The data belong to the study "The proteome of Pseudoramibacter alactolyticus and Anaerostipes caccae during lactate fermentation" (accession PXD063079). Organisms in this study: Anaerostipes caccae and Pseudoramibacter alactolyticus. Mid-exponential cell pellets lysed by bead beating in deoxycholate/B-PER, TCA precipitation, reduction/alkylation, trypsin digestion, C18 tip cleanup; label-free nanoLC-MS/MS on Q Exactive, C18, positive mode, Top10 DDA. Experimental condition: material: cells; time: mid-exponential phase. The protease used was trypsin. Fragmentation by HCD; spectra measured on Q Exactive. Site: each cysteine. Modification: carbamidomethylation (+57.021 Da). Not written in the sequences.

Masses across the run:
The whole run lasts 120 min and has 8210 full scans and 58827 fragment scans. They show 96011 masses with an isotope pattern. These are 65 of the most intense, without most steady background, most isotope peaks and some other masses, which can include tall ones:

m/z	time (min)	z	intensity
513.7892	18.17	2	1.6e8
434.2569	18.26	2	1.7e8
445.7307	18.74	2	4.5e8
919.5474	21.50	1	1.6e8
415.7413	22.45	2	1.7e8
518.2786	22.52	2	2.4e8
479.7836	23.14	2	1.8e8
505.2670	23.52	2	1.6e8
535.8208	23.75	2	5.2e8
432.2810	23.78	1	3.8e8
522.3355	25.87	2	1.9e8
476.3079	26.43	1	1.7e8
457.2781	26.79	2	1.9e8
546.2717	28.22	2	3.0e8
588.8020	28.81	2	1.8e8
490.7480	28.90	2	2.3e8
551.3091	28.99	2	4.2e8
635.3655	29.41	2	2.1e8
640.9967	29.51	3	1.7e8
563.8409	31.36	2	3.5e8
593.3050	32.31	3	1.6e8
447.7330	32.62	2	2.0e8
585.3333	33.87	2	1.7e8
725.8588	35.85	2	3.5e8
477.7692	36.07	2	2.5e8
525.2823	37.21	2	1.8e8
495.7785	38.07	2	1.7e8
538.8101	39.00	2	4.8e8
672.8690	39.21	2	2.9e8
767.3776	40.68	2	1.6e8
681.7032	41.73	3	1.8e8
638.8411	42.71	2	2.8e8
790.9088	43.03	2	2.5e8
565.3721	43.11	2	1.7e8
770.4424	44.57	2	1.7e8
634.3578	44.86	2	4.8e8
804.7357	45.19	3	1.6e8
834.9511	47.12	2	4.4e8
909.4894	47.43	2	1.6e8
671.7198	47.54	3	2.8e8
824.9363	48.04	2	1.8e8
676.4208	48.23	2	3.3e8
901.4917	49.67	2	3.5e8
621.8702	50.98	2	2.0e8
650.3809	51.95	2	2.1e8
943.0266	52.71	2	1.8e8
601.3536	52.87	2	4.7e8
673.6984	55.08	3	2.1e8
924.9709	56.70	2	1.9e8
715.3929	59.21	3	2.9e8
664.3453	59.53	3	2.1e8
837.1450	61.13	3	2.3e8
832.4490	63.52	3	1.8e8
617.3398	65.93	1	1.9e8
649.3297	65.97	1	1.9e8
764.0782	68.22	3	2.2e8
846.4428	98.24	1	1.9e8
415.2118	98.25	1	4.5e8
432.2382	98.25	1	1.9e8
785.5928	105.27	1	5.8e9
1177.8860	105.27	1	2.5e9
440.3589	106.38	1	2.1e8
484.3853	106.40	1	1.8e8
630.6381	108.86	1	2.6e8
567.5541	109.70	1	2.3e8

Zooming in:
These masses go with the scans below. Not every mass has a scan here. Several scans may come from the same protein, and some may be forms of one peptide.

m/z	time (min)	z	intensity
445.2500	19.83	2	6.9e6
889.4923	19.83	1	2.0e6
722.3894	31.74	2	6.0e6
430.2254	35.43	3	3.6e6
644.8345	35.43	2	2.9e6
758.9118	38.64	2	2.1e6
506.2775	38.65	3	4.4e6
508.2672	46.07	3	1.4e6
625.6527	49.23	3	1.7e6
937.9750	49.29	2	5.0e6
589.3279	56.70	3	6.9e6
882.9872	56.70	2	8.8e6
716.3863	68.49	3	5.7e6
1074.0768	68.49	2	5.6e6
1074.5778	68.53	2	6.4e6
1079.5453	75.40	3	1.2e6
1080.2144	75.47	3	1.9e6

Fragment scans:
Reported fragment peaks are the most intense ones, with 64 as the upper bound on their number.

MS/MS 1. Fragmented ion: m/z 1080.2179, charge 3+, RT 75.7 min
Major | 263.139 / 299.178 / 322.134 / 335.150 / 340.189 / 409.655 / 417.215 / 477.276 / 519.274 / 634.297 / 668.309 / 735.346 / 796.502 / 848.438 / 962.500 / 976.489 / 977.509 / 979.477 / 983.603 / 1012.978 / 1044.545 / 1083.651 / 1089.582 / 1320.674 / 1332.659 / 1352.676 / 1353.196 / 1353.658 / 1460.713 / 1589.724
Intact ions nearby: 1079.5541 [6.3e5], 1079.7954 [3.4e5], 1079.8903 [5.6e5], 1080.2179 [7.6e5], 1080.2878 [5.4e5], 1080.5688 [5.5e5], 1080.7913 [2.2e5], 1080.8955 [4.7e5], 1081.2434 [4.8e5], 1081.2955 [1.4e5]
Assignments:
- 335.150: y2
- 519.274: y4
- 634.297: y5
- 735.346: y6
- 848.438: y7
- 976.489: y8
- 1089.582: y9
- 1332.659: y12
- 1460.713: y14
- 263.139: b2
- 477.276: b4
- 340.189: PEI internal
First choice: YVLTPEIFDLLESQGAGAGGEIQLTDAICR at M+2
Match confidence: fairly high, 90%
Competing matches: -
Protein: UTP--glucose-1-phosphate uridylyltransferase (galU, B0M983, Anaerostipes caccae)

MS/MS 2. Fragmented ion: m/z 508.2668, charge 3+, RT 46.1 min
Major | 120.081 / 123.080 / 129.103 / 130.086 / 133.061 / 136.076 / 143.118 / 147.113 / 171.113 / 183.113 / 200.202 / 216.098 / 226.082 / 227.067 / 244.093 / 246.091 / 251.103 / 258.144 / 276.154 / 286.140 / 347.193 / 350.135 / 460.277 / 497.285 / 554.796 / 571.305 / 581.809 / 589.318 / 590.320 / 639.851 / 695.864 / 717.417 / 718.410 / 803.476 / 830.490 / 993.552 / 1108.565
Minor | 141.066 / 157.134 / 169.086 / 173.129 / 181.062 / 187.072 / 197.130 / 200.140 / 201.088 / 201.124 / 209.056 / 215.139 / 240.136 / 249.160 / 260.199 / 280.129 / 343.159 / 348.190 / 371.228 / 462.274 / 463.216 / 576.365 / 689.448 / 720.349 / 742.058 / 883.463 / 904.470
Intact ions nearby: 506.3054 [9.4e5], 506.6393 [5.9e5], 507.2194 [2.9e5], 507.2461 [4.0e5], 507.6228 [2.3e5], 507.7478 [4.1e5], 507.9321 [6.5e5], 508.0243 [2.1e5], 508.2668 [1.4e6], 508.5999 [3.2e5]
Assignments:
- 147.113: y1
- 276.154: y2
- 347.193: y3
- 460.277: y4
- 589.318: y5
- 717.417: y6
- 830.490: y7
- 993.552: y8
- 497.285: y8(2+)
- 554.796: y9(2+)
- 590.320: y10(2+)
- 639.851: y11(2+)
- 244.093: b2
- 343.159: b3
- 129.103: y1-H2O
- 130.086: y1-NH3
- 258.144: y2-H2O
- 571.305: y5-H2O
- 581.809: y10-NH3(2+)
- 226.082: b2-H2O
- 227.067: b2-NH3
- 216.098: a2
- 143.118: VA-CO internal
- 171.113: VA internal
- 187.072: AD internal
- 201.088: AE internal
- 286.140: VAD internal
- 350.135: ADY internal
- 371.228: LKE internal
- 463.216: ADYL internal
- 136.076: imm. Y
First choice: DQVADYLKEIAEK at M+1
Match confidence: high, 99%
Competing matches: -
Protein: UTP--glucose-1-phosphate uridylyltransferase (galU, B0M983, Anaerostipes caccae)

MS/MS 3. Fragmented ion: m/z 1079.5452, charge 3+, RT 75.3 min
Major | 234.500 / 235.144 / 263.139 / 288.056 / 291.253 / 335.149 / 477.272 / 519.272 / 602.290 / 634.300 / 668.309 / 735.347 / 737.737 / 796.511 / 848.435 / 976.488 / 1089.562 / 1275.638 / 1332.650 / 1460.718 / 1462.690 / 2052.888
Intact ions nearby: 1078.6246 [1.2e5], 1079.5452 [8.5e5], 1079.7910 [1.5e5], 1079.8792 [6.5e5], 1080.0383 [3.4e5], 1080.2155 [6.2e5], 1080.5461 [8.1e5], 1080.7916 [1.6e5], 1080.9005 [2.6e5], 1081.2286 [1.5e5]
Assignments:
- 335.149: y2
- 519.272: y4
- 634.300: y5
- 735.347: y6
- 848.435: y7
- 976.488: y8
- 1089.562: y9
- 1275.638: y11
- 1332.650: y12
- 1460.718: y14
- 263.139: b2
- 477.272: b4
- 235.144: a2
First choice: YVLTPEIFDLLESQGAGAGGEIQLTDAICR
Match confidence: fairly high, 90%
Competing matches: -
Protein: UTP--glucose-1-phosphate uridylyltransferase (galU, B0M983, Anaerostipes caccae)

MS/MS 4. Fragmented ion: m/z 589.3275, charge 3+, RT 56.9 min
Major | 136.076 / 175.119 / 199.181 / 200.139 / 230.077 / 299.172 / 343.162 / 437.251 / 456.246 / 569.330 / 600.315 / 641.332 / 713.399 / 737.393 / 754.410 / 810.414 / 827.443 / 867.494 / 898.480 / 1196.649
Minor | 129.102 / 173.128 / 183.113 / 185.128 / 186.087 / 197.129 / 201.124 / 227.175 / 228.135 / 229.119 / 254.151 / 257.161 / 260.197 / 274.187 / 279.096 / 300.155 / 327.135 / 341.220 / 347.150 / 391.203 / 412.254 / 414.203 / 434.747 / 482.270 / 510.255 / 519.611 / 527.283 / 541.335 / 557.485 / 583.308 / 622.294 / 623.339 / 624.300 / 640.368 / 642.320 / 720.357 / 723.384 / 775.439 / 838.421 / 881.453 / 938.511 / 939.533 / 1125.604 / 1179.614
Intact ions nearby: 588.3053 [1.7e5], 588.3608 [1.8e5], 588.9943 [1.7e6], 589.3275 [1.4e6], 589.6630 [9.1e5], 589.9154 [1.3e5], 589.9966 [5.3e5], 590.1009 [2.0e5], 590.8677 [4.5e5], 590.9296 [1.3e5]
Assignments:
- 175.119: y1
- 274.187: y2
- 437.251: y3
- 600.315: y4
- 713.399: y5
- 827.443: y6
- 898.480: y7
- 1125.604: y9
- 1196.649: y10
- 227.175: b2
- 341.220: b3
- 456.246: b4
- 569.330: b5
- 640.368: b6
- 754.410: b7
- 867.494: b8
- 257.161: y2-NH3
- 810.414: y6-NH3
- 881.453: y7-NH3
- 1179.614: y10-NH3
- 623.339: b6-NH3
- 199.181: a2
- 541.335: a5
- 185.128: IA internal
- 186.087: AN internal
- 200.139: IN-CO internal
- 201.124: DI-CO internal
- 228.135: IN internal
- 229.119: DI internal
- 230.077: ND internal
- 299.172: IAN internal
- 300.155: DIA internal
- 327.135: YY internal
- 343.162: IND internal
- 412.254: IANL internal
- 136.076: imm. Y
First choice: LINDIANLANIYYVR at M+1
Match confidence: high, 99%
Competing matches: -
Protein: UTP--glucose-1-phosphate uridylyltransferase (galU, B0M983, Anaerostipes caccae)

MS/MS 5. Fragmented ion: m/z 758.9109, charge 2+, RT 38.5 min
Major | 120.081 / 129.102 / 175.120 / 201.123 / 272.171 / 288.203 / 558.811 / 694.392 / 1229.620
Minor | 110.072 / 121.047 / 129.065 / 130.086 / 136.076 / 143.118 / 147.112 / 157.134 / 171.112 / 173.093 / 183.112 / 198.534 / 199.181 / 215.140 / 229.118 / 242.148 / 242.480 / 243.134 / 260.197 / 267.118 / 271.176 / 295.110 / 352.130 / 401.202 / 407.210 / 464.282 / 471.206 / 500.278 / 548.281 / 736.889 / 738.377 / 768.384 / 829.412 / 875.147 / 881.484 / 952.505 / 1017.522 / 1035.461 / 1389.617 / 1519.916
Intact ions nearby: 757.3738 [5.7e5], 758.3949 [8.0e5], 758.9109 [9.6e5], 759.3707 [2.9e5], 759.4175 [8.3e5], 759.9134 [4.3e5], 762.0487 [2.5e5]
Assignments:
- 175.120: y1
- 288.203: y2
- 500.278: y4
- 558.811: y9(2+)
- 173.093: b2
- 401.202: b4
- 548.281: b5
- 1017.522: b9
- 1229.620: b11
- 271.176: y2-NH3
- 881.484: y7-NH3
- 952.505: y8-NH3
- 201.123: ID-CO internal
- 215.140: TI internal
- 229.118: ID internal
- 243.134: LE internal
- 120.081: imm. F
First choice: ATIDFALERPDLR
Match confidence: high, 99%
Competing matches: -
Protein: UTP--glucose-1-phosphate uridylyltransferase (galU, B0M983, Anaerostipes caccae)

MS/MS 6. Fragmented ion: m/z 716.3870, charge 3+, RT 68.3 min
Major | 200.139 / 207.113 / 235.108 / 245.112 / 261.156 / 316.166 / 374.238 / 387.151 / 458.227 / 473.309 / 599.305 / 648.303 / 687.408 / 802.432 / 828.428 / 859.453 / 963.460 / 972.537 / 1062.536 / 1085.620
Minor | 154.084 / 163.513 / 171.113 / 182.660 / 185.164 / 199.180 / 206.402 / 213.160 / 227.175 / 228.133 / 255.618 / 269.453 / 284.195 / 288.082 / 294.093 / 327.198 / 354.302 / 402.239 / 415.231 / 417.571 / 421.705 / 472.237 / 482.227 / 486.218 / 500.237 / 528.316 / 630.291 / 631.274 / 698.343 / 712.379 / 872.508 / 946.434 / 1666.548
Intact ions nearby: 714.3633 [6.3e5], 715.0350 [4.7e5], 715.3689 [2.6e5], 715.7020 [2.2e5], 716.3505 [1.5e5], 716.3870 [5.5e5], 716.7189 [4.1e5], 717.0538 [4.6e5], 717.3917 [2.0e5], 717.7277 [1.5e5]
Assignments:
- 261.156: y2
- 374.238: y3
- 473.309: y4
- 687.408: y6
- 802.432: y7
- 859.453: y8
- 972.537: y9
- 1085.620: y10
- 235.108: b2
- 648.303: b6
- 963.460: b9
- 1062.536: b10
- 630.291: b6-H2O
- 631.274: b6-NH3
- 946.434: b9-NH3
- 207.113: a2
- 171.113: IG internal
- 185.164: VL-CO internal
- 199.180: LL-CO internal
- 200.139: IN-CO internal
- 213.160: VL internal
- 227.175: LL internal
- 228.133: IN internal
- 284.195: AVL internal
- 288.082: GDD internal
- 316.166: PFA internal
- 387.151: GDDV internal
- 528.316: PFAVL internal
First choice: SFIGNEPFAVLLGDDVVINK
Match confidence: high, 99%
Competing matches: -
Protein: UTP--glucose-1-phosphate uridylyltransferase (galU, B0M983, Anaerostipes caccae)

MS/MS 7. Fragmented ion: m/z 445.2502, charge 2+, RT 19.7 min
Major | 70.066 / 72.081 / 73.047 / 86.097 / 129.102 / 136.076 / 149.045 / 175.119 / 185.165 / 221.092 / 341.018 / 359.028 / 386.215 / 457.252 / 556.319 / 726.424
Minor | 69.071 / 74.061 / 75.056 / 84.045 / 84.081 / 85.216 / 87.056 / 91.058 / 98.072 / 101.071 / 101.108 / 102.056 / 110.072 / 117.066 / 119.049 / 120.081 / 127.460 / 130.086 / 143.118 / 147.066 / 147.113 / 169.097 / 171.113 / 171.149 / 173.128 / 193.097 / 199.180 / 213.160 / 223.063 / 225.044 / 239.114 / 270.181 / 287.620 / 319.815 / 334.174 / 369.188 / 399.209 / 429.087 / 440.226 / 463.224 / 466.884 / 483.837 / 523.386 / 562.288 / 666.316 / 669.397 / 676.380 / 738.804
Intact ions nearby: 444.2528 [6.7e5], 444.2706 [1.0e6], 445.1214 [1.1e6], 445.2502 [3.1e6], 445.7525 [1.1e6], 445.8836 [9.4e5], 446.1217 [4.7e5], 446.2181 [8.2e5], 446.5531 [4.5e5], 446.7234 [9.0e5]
Assignments:
- 175.119: y1
- 386.215: y3
- 457.252: y4
- 556.319: y5
- 669.397: y6
- 726.424: y7
- 221.092: b2
- 334.174: b3
- 369.188: y3-NH3
- 440.226: y4-NH3
- 193.097: a2
- 143.118: GI-CO internal
- 169.097: AP internal
- 171.113: GI internal
- 185.165: IV-CO internal
- 213.160: IV internal
- 270.181: GIV internal
- 70.066: imm. P
- 72.081: imm. V
- 86.097: imm. L/I
- 87.056: imm. N
- 136.076: imm. Y
First choice: YGIVAPNR
Match confidence: high, 99%
Competing matches: -
Protein: UTP--glucose-1-phosphate uridylyltransferase (galU, B0M983, Anaerostipes caccae)

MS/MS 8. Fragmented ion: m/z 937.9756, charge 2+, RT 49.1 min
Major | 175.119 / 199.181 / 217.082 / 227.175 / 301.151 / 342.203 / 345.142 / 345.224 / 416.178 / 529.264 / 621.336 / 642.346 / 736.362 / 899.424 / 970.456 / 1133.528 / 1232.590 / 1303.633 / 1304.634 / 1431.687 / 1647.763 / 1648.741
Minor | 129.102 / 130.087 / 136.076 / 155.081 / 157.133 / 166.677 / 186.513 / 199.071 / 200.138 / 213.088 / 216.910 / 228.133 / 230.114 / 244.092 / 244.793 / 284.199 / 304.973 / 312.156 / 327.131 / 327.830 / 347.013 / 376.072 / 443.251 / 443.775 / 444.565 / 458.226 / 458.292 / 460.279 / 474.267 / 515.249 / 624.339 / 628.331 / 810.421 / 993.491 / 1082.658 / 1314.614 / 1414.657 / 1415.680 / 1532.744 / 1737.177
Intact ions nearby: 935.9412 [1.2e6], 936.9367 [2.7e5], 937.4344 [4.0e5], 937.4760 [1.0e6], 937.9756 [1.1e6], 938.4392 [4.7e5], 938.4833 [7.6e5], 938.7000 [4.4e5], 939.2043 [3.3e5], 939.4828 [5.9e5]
Assignments:
- 175.119: y1
- 345.224: y3
- 474.267: y4
- 621.336: y5
- 736.362: y6
- 899.424: y7
- 970.456: y8
- 1133.528: y9
- 1232.590: y10
- 1303.633: y11
- 1431.687: y12
- 1532.744: y13
- 1647.763: y14
- 227.175: b2
- 342.203: b3
- 443.251: b4
- 642.346: b6
- 1414.657: y12-NH3
- 624.339: b6-H2O
- 199.181: a2
- 199.071: DT-H2O internal
- 217.082: DT internal
- 230.114: TQ internal
- 301.151: TQA internal
- 327.131: DTQ-H2O internal
- 345.142: DTQ internal
- 416.178: DTQA internal
- 458.226: IDTQ internal
- 136.076: imm. Y
- 1304.634: y11+i
First choice: LIDTQAVYAYDFEGIR at M+1
Match confidence: high, 99%
Competing matches: -
Protein: UTP--glucose-1-phosphate uridylyltransferase (galU, B0M983, Anaerostipes caccae)

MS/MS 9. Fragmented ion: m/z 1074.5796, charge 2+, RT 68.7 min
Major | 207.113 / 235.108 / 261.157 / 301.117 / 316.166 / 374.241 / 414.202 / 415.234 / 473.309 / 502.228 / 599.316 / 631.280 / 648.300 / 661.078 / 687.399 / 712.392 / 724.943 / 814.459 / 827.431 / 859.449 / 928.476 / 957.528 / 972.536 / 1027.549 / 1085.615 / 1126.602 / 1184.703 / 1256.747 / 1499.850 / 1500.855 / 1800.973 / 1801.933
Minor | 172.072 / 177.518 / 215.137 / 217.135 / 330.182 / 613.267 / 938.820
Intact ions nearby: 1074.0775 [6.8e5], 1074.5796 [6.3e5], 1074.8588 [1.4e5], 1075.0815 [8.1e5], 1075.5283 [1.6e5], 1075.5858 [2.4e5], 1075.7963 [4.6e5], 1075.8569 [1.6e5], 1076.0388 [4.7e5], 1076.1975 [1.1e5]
Assignments:
- 261.157: y2
- 374.241: y3
- 473.309: y4
- 687.399: y6
- 859.449: y8
- 972.536: y9
- 1085.615: y10
- 1184.703: y11
- 1499.850: y14
- 235.108: b2
- 648.300: b6
- 330.182: b3-H2O
- 502.228: b5-NH3
- 631.280: b6-NH3
- 207.113: a2
- 172.072: GN internal
- 301.117: GNE internal
- 316.166: PFA internal
- 414.202: IGNE internal
- 415.234: PFAV internal
- 1500.855: y14+i
First choice: SFIGNEPFAVLLGDDVVINK at M+1
Match confidence: high, 99%
Competing matches: -
Protein: UTP--glucose-1-phosphate uridylyltransferase (galU, B0M983, Anaerostipes caccae)

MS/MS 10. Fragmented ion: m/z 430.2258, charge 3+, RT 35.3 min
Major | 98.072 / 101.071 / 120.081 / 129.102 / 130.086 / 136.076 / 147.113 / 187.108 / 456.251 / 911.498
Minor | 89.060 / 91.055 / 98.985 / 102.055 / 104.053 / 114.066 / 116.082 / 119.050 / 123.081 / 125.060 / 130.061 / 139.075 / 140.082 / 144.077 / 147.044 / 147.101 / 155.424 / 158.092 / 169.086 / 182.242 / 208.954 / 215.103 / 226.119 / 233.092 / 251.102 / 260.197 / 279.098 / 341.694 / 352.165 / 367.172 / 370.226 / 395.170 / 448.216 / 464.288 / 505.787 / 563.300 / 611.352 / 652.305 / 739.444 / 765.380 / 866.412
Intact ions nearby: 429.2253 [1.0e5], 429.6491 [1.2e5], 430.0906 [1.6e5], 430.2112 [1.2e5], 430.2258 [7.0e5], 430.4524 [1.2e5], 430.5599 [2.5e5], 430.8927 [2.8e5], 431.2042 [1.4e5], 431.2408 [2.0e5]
Assignments:
- 147.113: y1
- 260.197: y2
- 464.288: y4
- 611.352: y5
- 739.444: y6
- 370.226: y6(2+)
- 911.498: y8
- 456.251: y8(2+)
- 505.787: y9(2+)
- 563.300: y10(2+)
- 279.098: b2
- 129.102: y1-H2O
- 130.086: y1-NH3
- 251.102: a2
- 187.108: DV-CO internal
- 215.103: DV internal
- 352.165: FGF internal
- 448.216: GDKF internal
- 120.081: imm. F
- 136.076: imm. Y
First choice: YDVGDKFGFIK
Match confidence: high, 99%
Competing matches: -
Protein: UTP--glucose-1-phosphate uridylyltransferase (galU, B0M983, Anaerostipes caccae)

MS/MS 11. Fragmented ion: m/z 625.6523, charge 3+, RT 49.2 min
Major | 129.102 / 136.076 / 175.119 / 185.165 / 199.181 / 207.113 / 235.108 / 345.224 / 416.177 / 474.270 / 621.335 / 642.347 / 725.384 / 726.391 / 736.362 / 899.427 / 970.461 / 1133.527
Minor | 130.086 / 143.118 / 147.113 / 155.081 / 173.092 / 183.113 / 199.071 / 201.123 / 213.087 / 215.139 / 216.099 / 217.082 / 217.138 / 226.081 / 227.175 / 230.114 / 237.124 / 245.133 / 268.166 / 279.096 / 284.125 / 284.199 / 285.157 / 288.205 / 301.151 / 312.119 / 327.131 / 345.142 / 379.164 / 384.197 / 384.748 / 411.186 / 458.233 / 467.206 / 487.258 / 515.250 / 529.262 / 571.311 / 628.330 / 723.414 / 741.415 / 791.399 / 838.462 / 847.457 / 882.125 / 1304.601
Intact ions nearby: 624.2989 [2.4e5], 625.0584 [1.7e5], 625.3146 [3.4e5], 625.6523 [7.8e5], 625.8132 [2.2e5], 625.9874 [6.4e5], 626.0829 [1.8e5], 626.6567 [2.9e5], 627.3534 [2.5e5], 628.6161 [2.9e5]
Assignments:
- 175.119: y1
- 288.205: y2
- 345.224: y3
- 474.270: y4
- 621.335: y5
- 736.362: y6
- 899.427: y7
- 970.461: y8
- 1133.527: y9
- 227.175: b2
- 571.311: b5
- 642.347: b6
- 741.415: b7
- 199.181: a2
- 199.071: DT-H2O internal
- 207.113: YA-CO internal
- 217.082: DT internal
- 230.114: TQ internal
- 235.108: YA internal
- 279.096: YD internal
- 301.151: TQA internal
- 327.131: DTQ-H2O internal
- 345.142: DTQ internal
- 416.177: DTQA internal
- 136.076: imm. Y
First choice: LIDTQAVYAYDFEGIR at M+1
Match confidence: high, 99%
Competing matches: -
Protein: UTP--glucose-1-phosphate uridylyltransferase (galU, B0M983, Anaerostipes caccae)

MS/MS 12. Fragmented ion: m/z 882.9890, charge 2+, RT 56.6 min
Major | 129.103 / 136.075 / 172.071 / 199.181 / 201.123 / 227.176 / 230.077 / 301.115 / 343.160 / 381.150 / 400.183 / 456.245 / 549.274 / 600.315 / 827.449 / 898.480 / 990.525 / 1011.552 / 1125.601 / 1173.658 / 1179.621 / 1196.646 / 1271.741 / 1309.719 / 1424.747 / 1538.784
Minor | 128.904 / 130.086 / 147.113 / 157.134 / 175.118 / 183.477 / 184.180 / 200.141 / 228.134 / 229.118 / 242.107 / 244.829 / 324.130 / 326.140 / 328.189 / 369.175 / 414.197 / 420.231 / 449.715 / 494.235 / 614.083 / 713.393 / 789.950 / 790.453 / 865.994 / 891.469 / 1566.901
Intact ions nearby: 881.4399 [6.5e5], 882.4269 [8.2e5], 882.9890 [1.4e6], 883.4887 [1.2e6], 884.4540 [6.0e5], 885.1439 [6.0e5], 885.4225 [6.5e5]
Assignments:
- 175.118: y1
- 600.315: y4
- 713.393: y5
- 827.449: y6
- 898.480: y7
- 1011.552: y8
- 1125.601: y9
- 1196.646: y10
- 1309.719: y11
- 1424.747: y12
- 1538.784: y13
- 227.176: b2
- 456.245: b4
- 420.231: y3-NH3
- 1179.621: y10-NH3
- 199.181: a2
- 201.123: DI-CO internal
- 228.134: IN internal
- 229.118: DI internal
- 230.077: ND internal
- 343.160: IND internal
- 414.197: NDIA internal
- 136.075: imm. Y
First choice: LINDIANLANIYYVR
Match confidence: high, 99%
Competing matches: -
Protein: UTP--glucose-1-phosphate uridylyltransferase (galU, B0M983, Anaerostipes caccae)

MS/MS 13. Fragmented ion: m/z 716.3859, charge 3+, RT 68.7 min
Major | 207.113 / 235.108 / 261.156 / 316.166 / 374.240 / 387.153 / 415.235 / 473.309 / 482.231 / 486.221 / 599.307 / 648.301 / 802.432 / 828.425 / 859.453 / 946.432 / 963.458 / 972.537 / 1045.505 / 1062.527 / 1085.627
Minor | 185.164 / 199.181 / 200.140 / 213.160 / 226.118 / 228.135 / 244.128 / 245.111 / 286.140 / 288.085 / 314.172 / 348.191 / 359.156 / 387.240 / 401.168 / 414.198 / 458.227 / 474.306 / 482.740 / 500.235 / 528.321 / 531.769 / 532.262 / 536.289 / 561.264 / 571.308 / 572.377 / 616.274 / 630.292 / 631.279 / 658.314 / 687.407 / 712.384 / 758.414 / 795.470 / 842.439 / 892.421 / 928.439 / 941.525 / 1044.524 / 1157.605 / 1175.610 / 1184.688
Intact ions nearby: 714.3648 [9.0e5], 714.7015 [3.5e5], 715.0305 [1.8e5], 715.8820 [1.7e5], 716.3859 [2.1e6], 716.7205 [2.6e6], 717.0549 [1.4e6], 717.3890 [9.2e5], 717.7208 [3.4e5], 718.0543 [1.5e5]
The same precursor as scan 6 and at about the same time. The peaks in common include that scan's y2, y3, y4, y6, y7, y8, y9 and y10.
Assignments:
- 261.156: y2
- 374.240: y3
- 473.309: y4
- 572.377: y5
- 687.407: y6
- 802.432: y7
- 859.453: y8
- 972.537: y9
- 1085.627: y10
- 1184.688: y11
- 235.108: b2
- 348.191: b3
- 648.301: b6
- 892.421: b8
- 963.458: b9
- 1062.527: b10
- 1175.610: b11
- 244.128: y2-NH3
- 630.292: b6-H2O
- 631.279: b6-NH3
- 946.432: b9-NH3
- 1044.524: b10-H2O
- 1045.505: b10-NH3
- 1157.605: b11-H2O
- 207.113: a2
- 185.164: VL-CO internal
- 200.140: IN-CO internal
- 213.160: VL internal
- 228.135: IN internal
- 286.140: LGD internal
- 288.085: GDD internal
- 314.172: DVV internal
- 316.166: PFA internal
- 387.153: GDDV internal
- 401.168: LGDD internal
- 414.198: IGNE internal
- 415.235: PFAV internal
- 528.321: PFAVL internal
First choice: SFIGNEPFAVLLGDDVVINK
Match confidence: high, 99%
Competing matches: -
Protein: UTP--glucose-1-phosphate uridylyltransferase (galU, B0M983, Anaerostipes caccae)

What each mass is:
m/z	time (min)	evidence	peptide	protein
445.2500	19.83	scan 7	YGIVAPNR	galU
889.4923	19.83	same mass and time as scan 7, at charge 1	YGIVAPNR	galU
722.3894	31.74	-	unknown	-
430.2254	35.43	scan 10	YDVGDKFGFIK	galU
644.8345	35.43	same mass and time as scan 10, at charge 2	YDVGDKFGFIK	galU
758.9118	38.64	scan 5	ATIDFALERPDLR	galU
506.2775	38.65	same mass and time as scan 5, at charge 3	ATIDFALERPDLR	galU
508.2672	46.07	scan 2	DQVADYLKEIAEK at M+1	galU
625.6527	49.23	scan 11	LIDTQAVYAYDFEGIR at M+1	galU
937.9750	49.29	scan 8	LIDTQAVYAYDFEGIR at M+1	galU
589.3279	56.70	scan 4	LINDIANLANIYYVR at M+1	galU
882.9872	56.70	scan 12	LINDIANLANIYYVR	galU
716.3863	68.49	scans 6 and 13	SFIGNEPFAVLLGDDVVINK	galU
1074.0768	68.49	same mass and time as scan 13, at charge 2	SFIGNEPFAVLLGDDVVINK	galU
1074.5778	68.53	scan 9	SFIGNEPFAVLLGDDVVINK at M+1	galU
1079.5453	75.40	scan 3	YVLTPEIFDLLESQGAGAGGEIQLTDAICR	galU
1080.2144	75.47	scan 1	YVLTPEIFDLLESQGAGAGGEIQLTDAICR at M+2	galU

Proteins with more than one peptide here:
- Scans 1, 2, 3, 4, 5, 6, 7, 8, 9, 10, 11, 12 and 13: 8 peptides of UTP--glucose-1-phosphate uridylyltransferase (galU, B0M983, Anaerostipes caccae). These scans cover residues 91-105, 121-140, 174-181 and 214-296 of its 298 residues.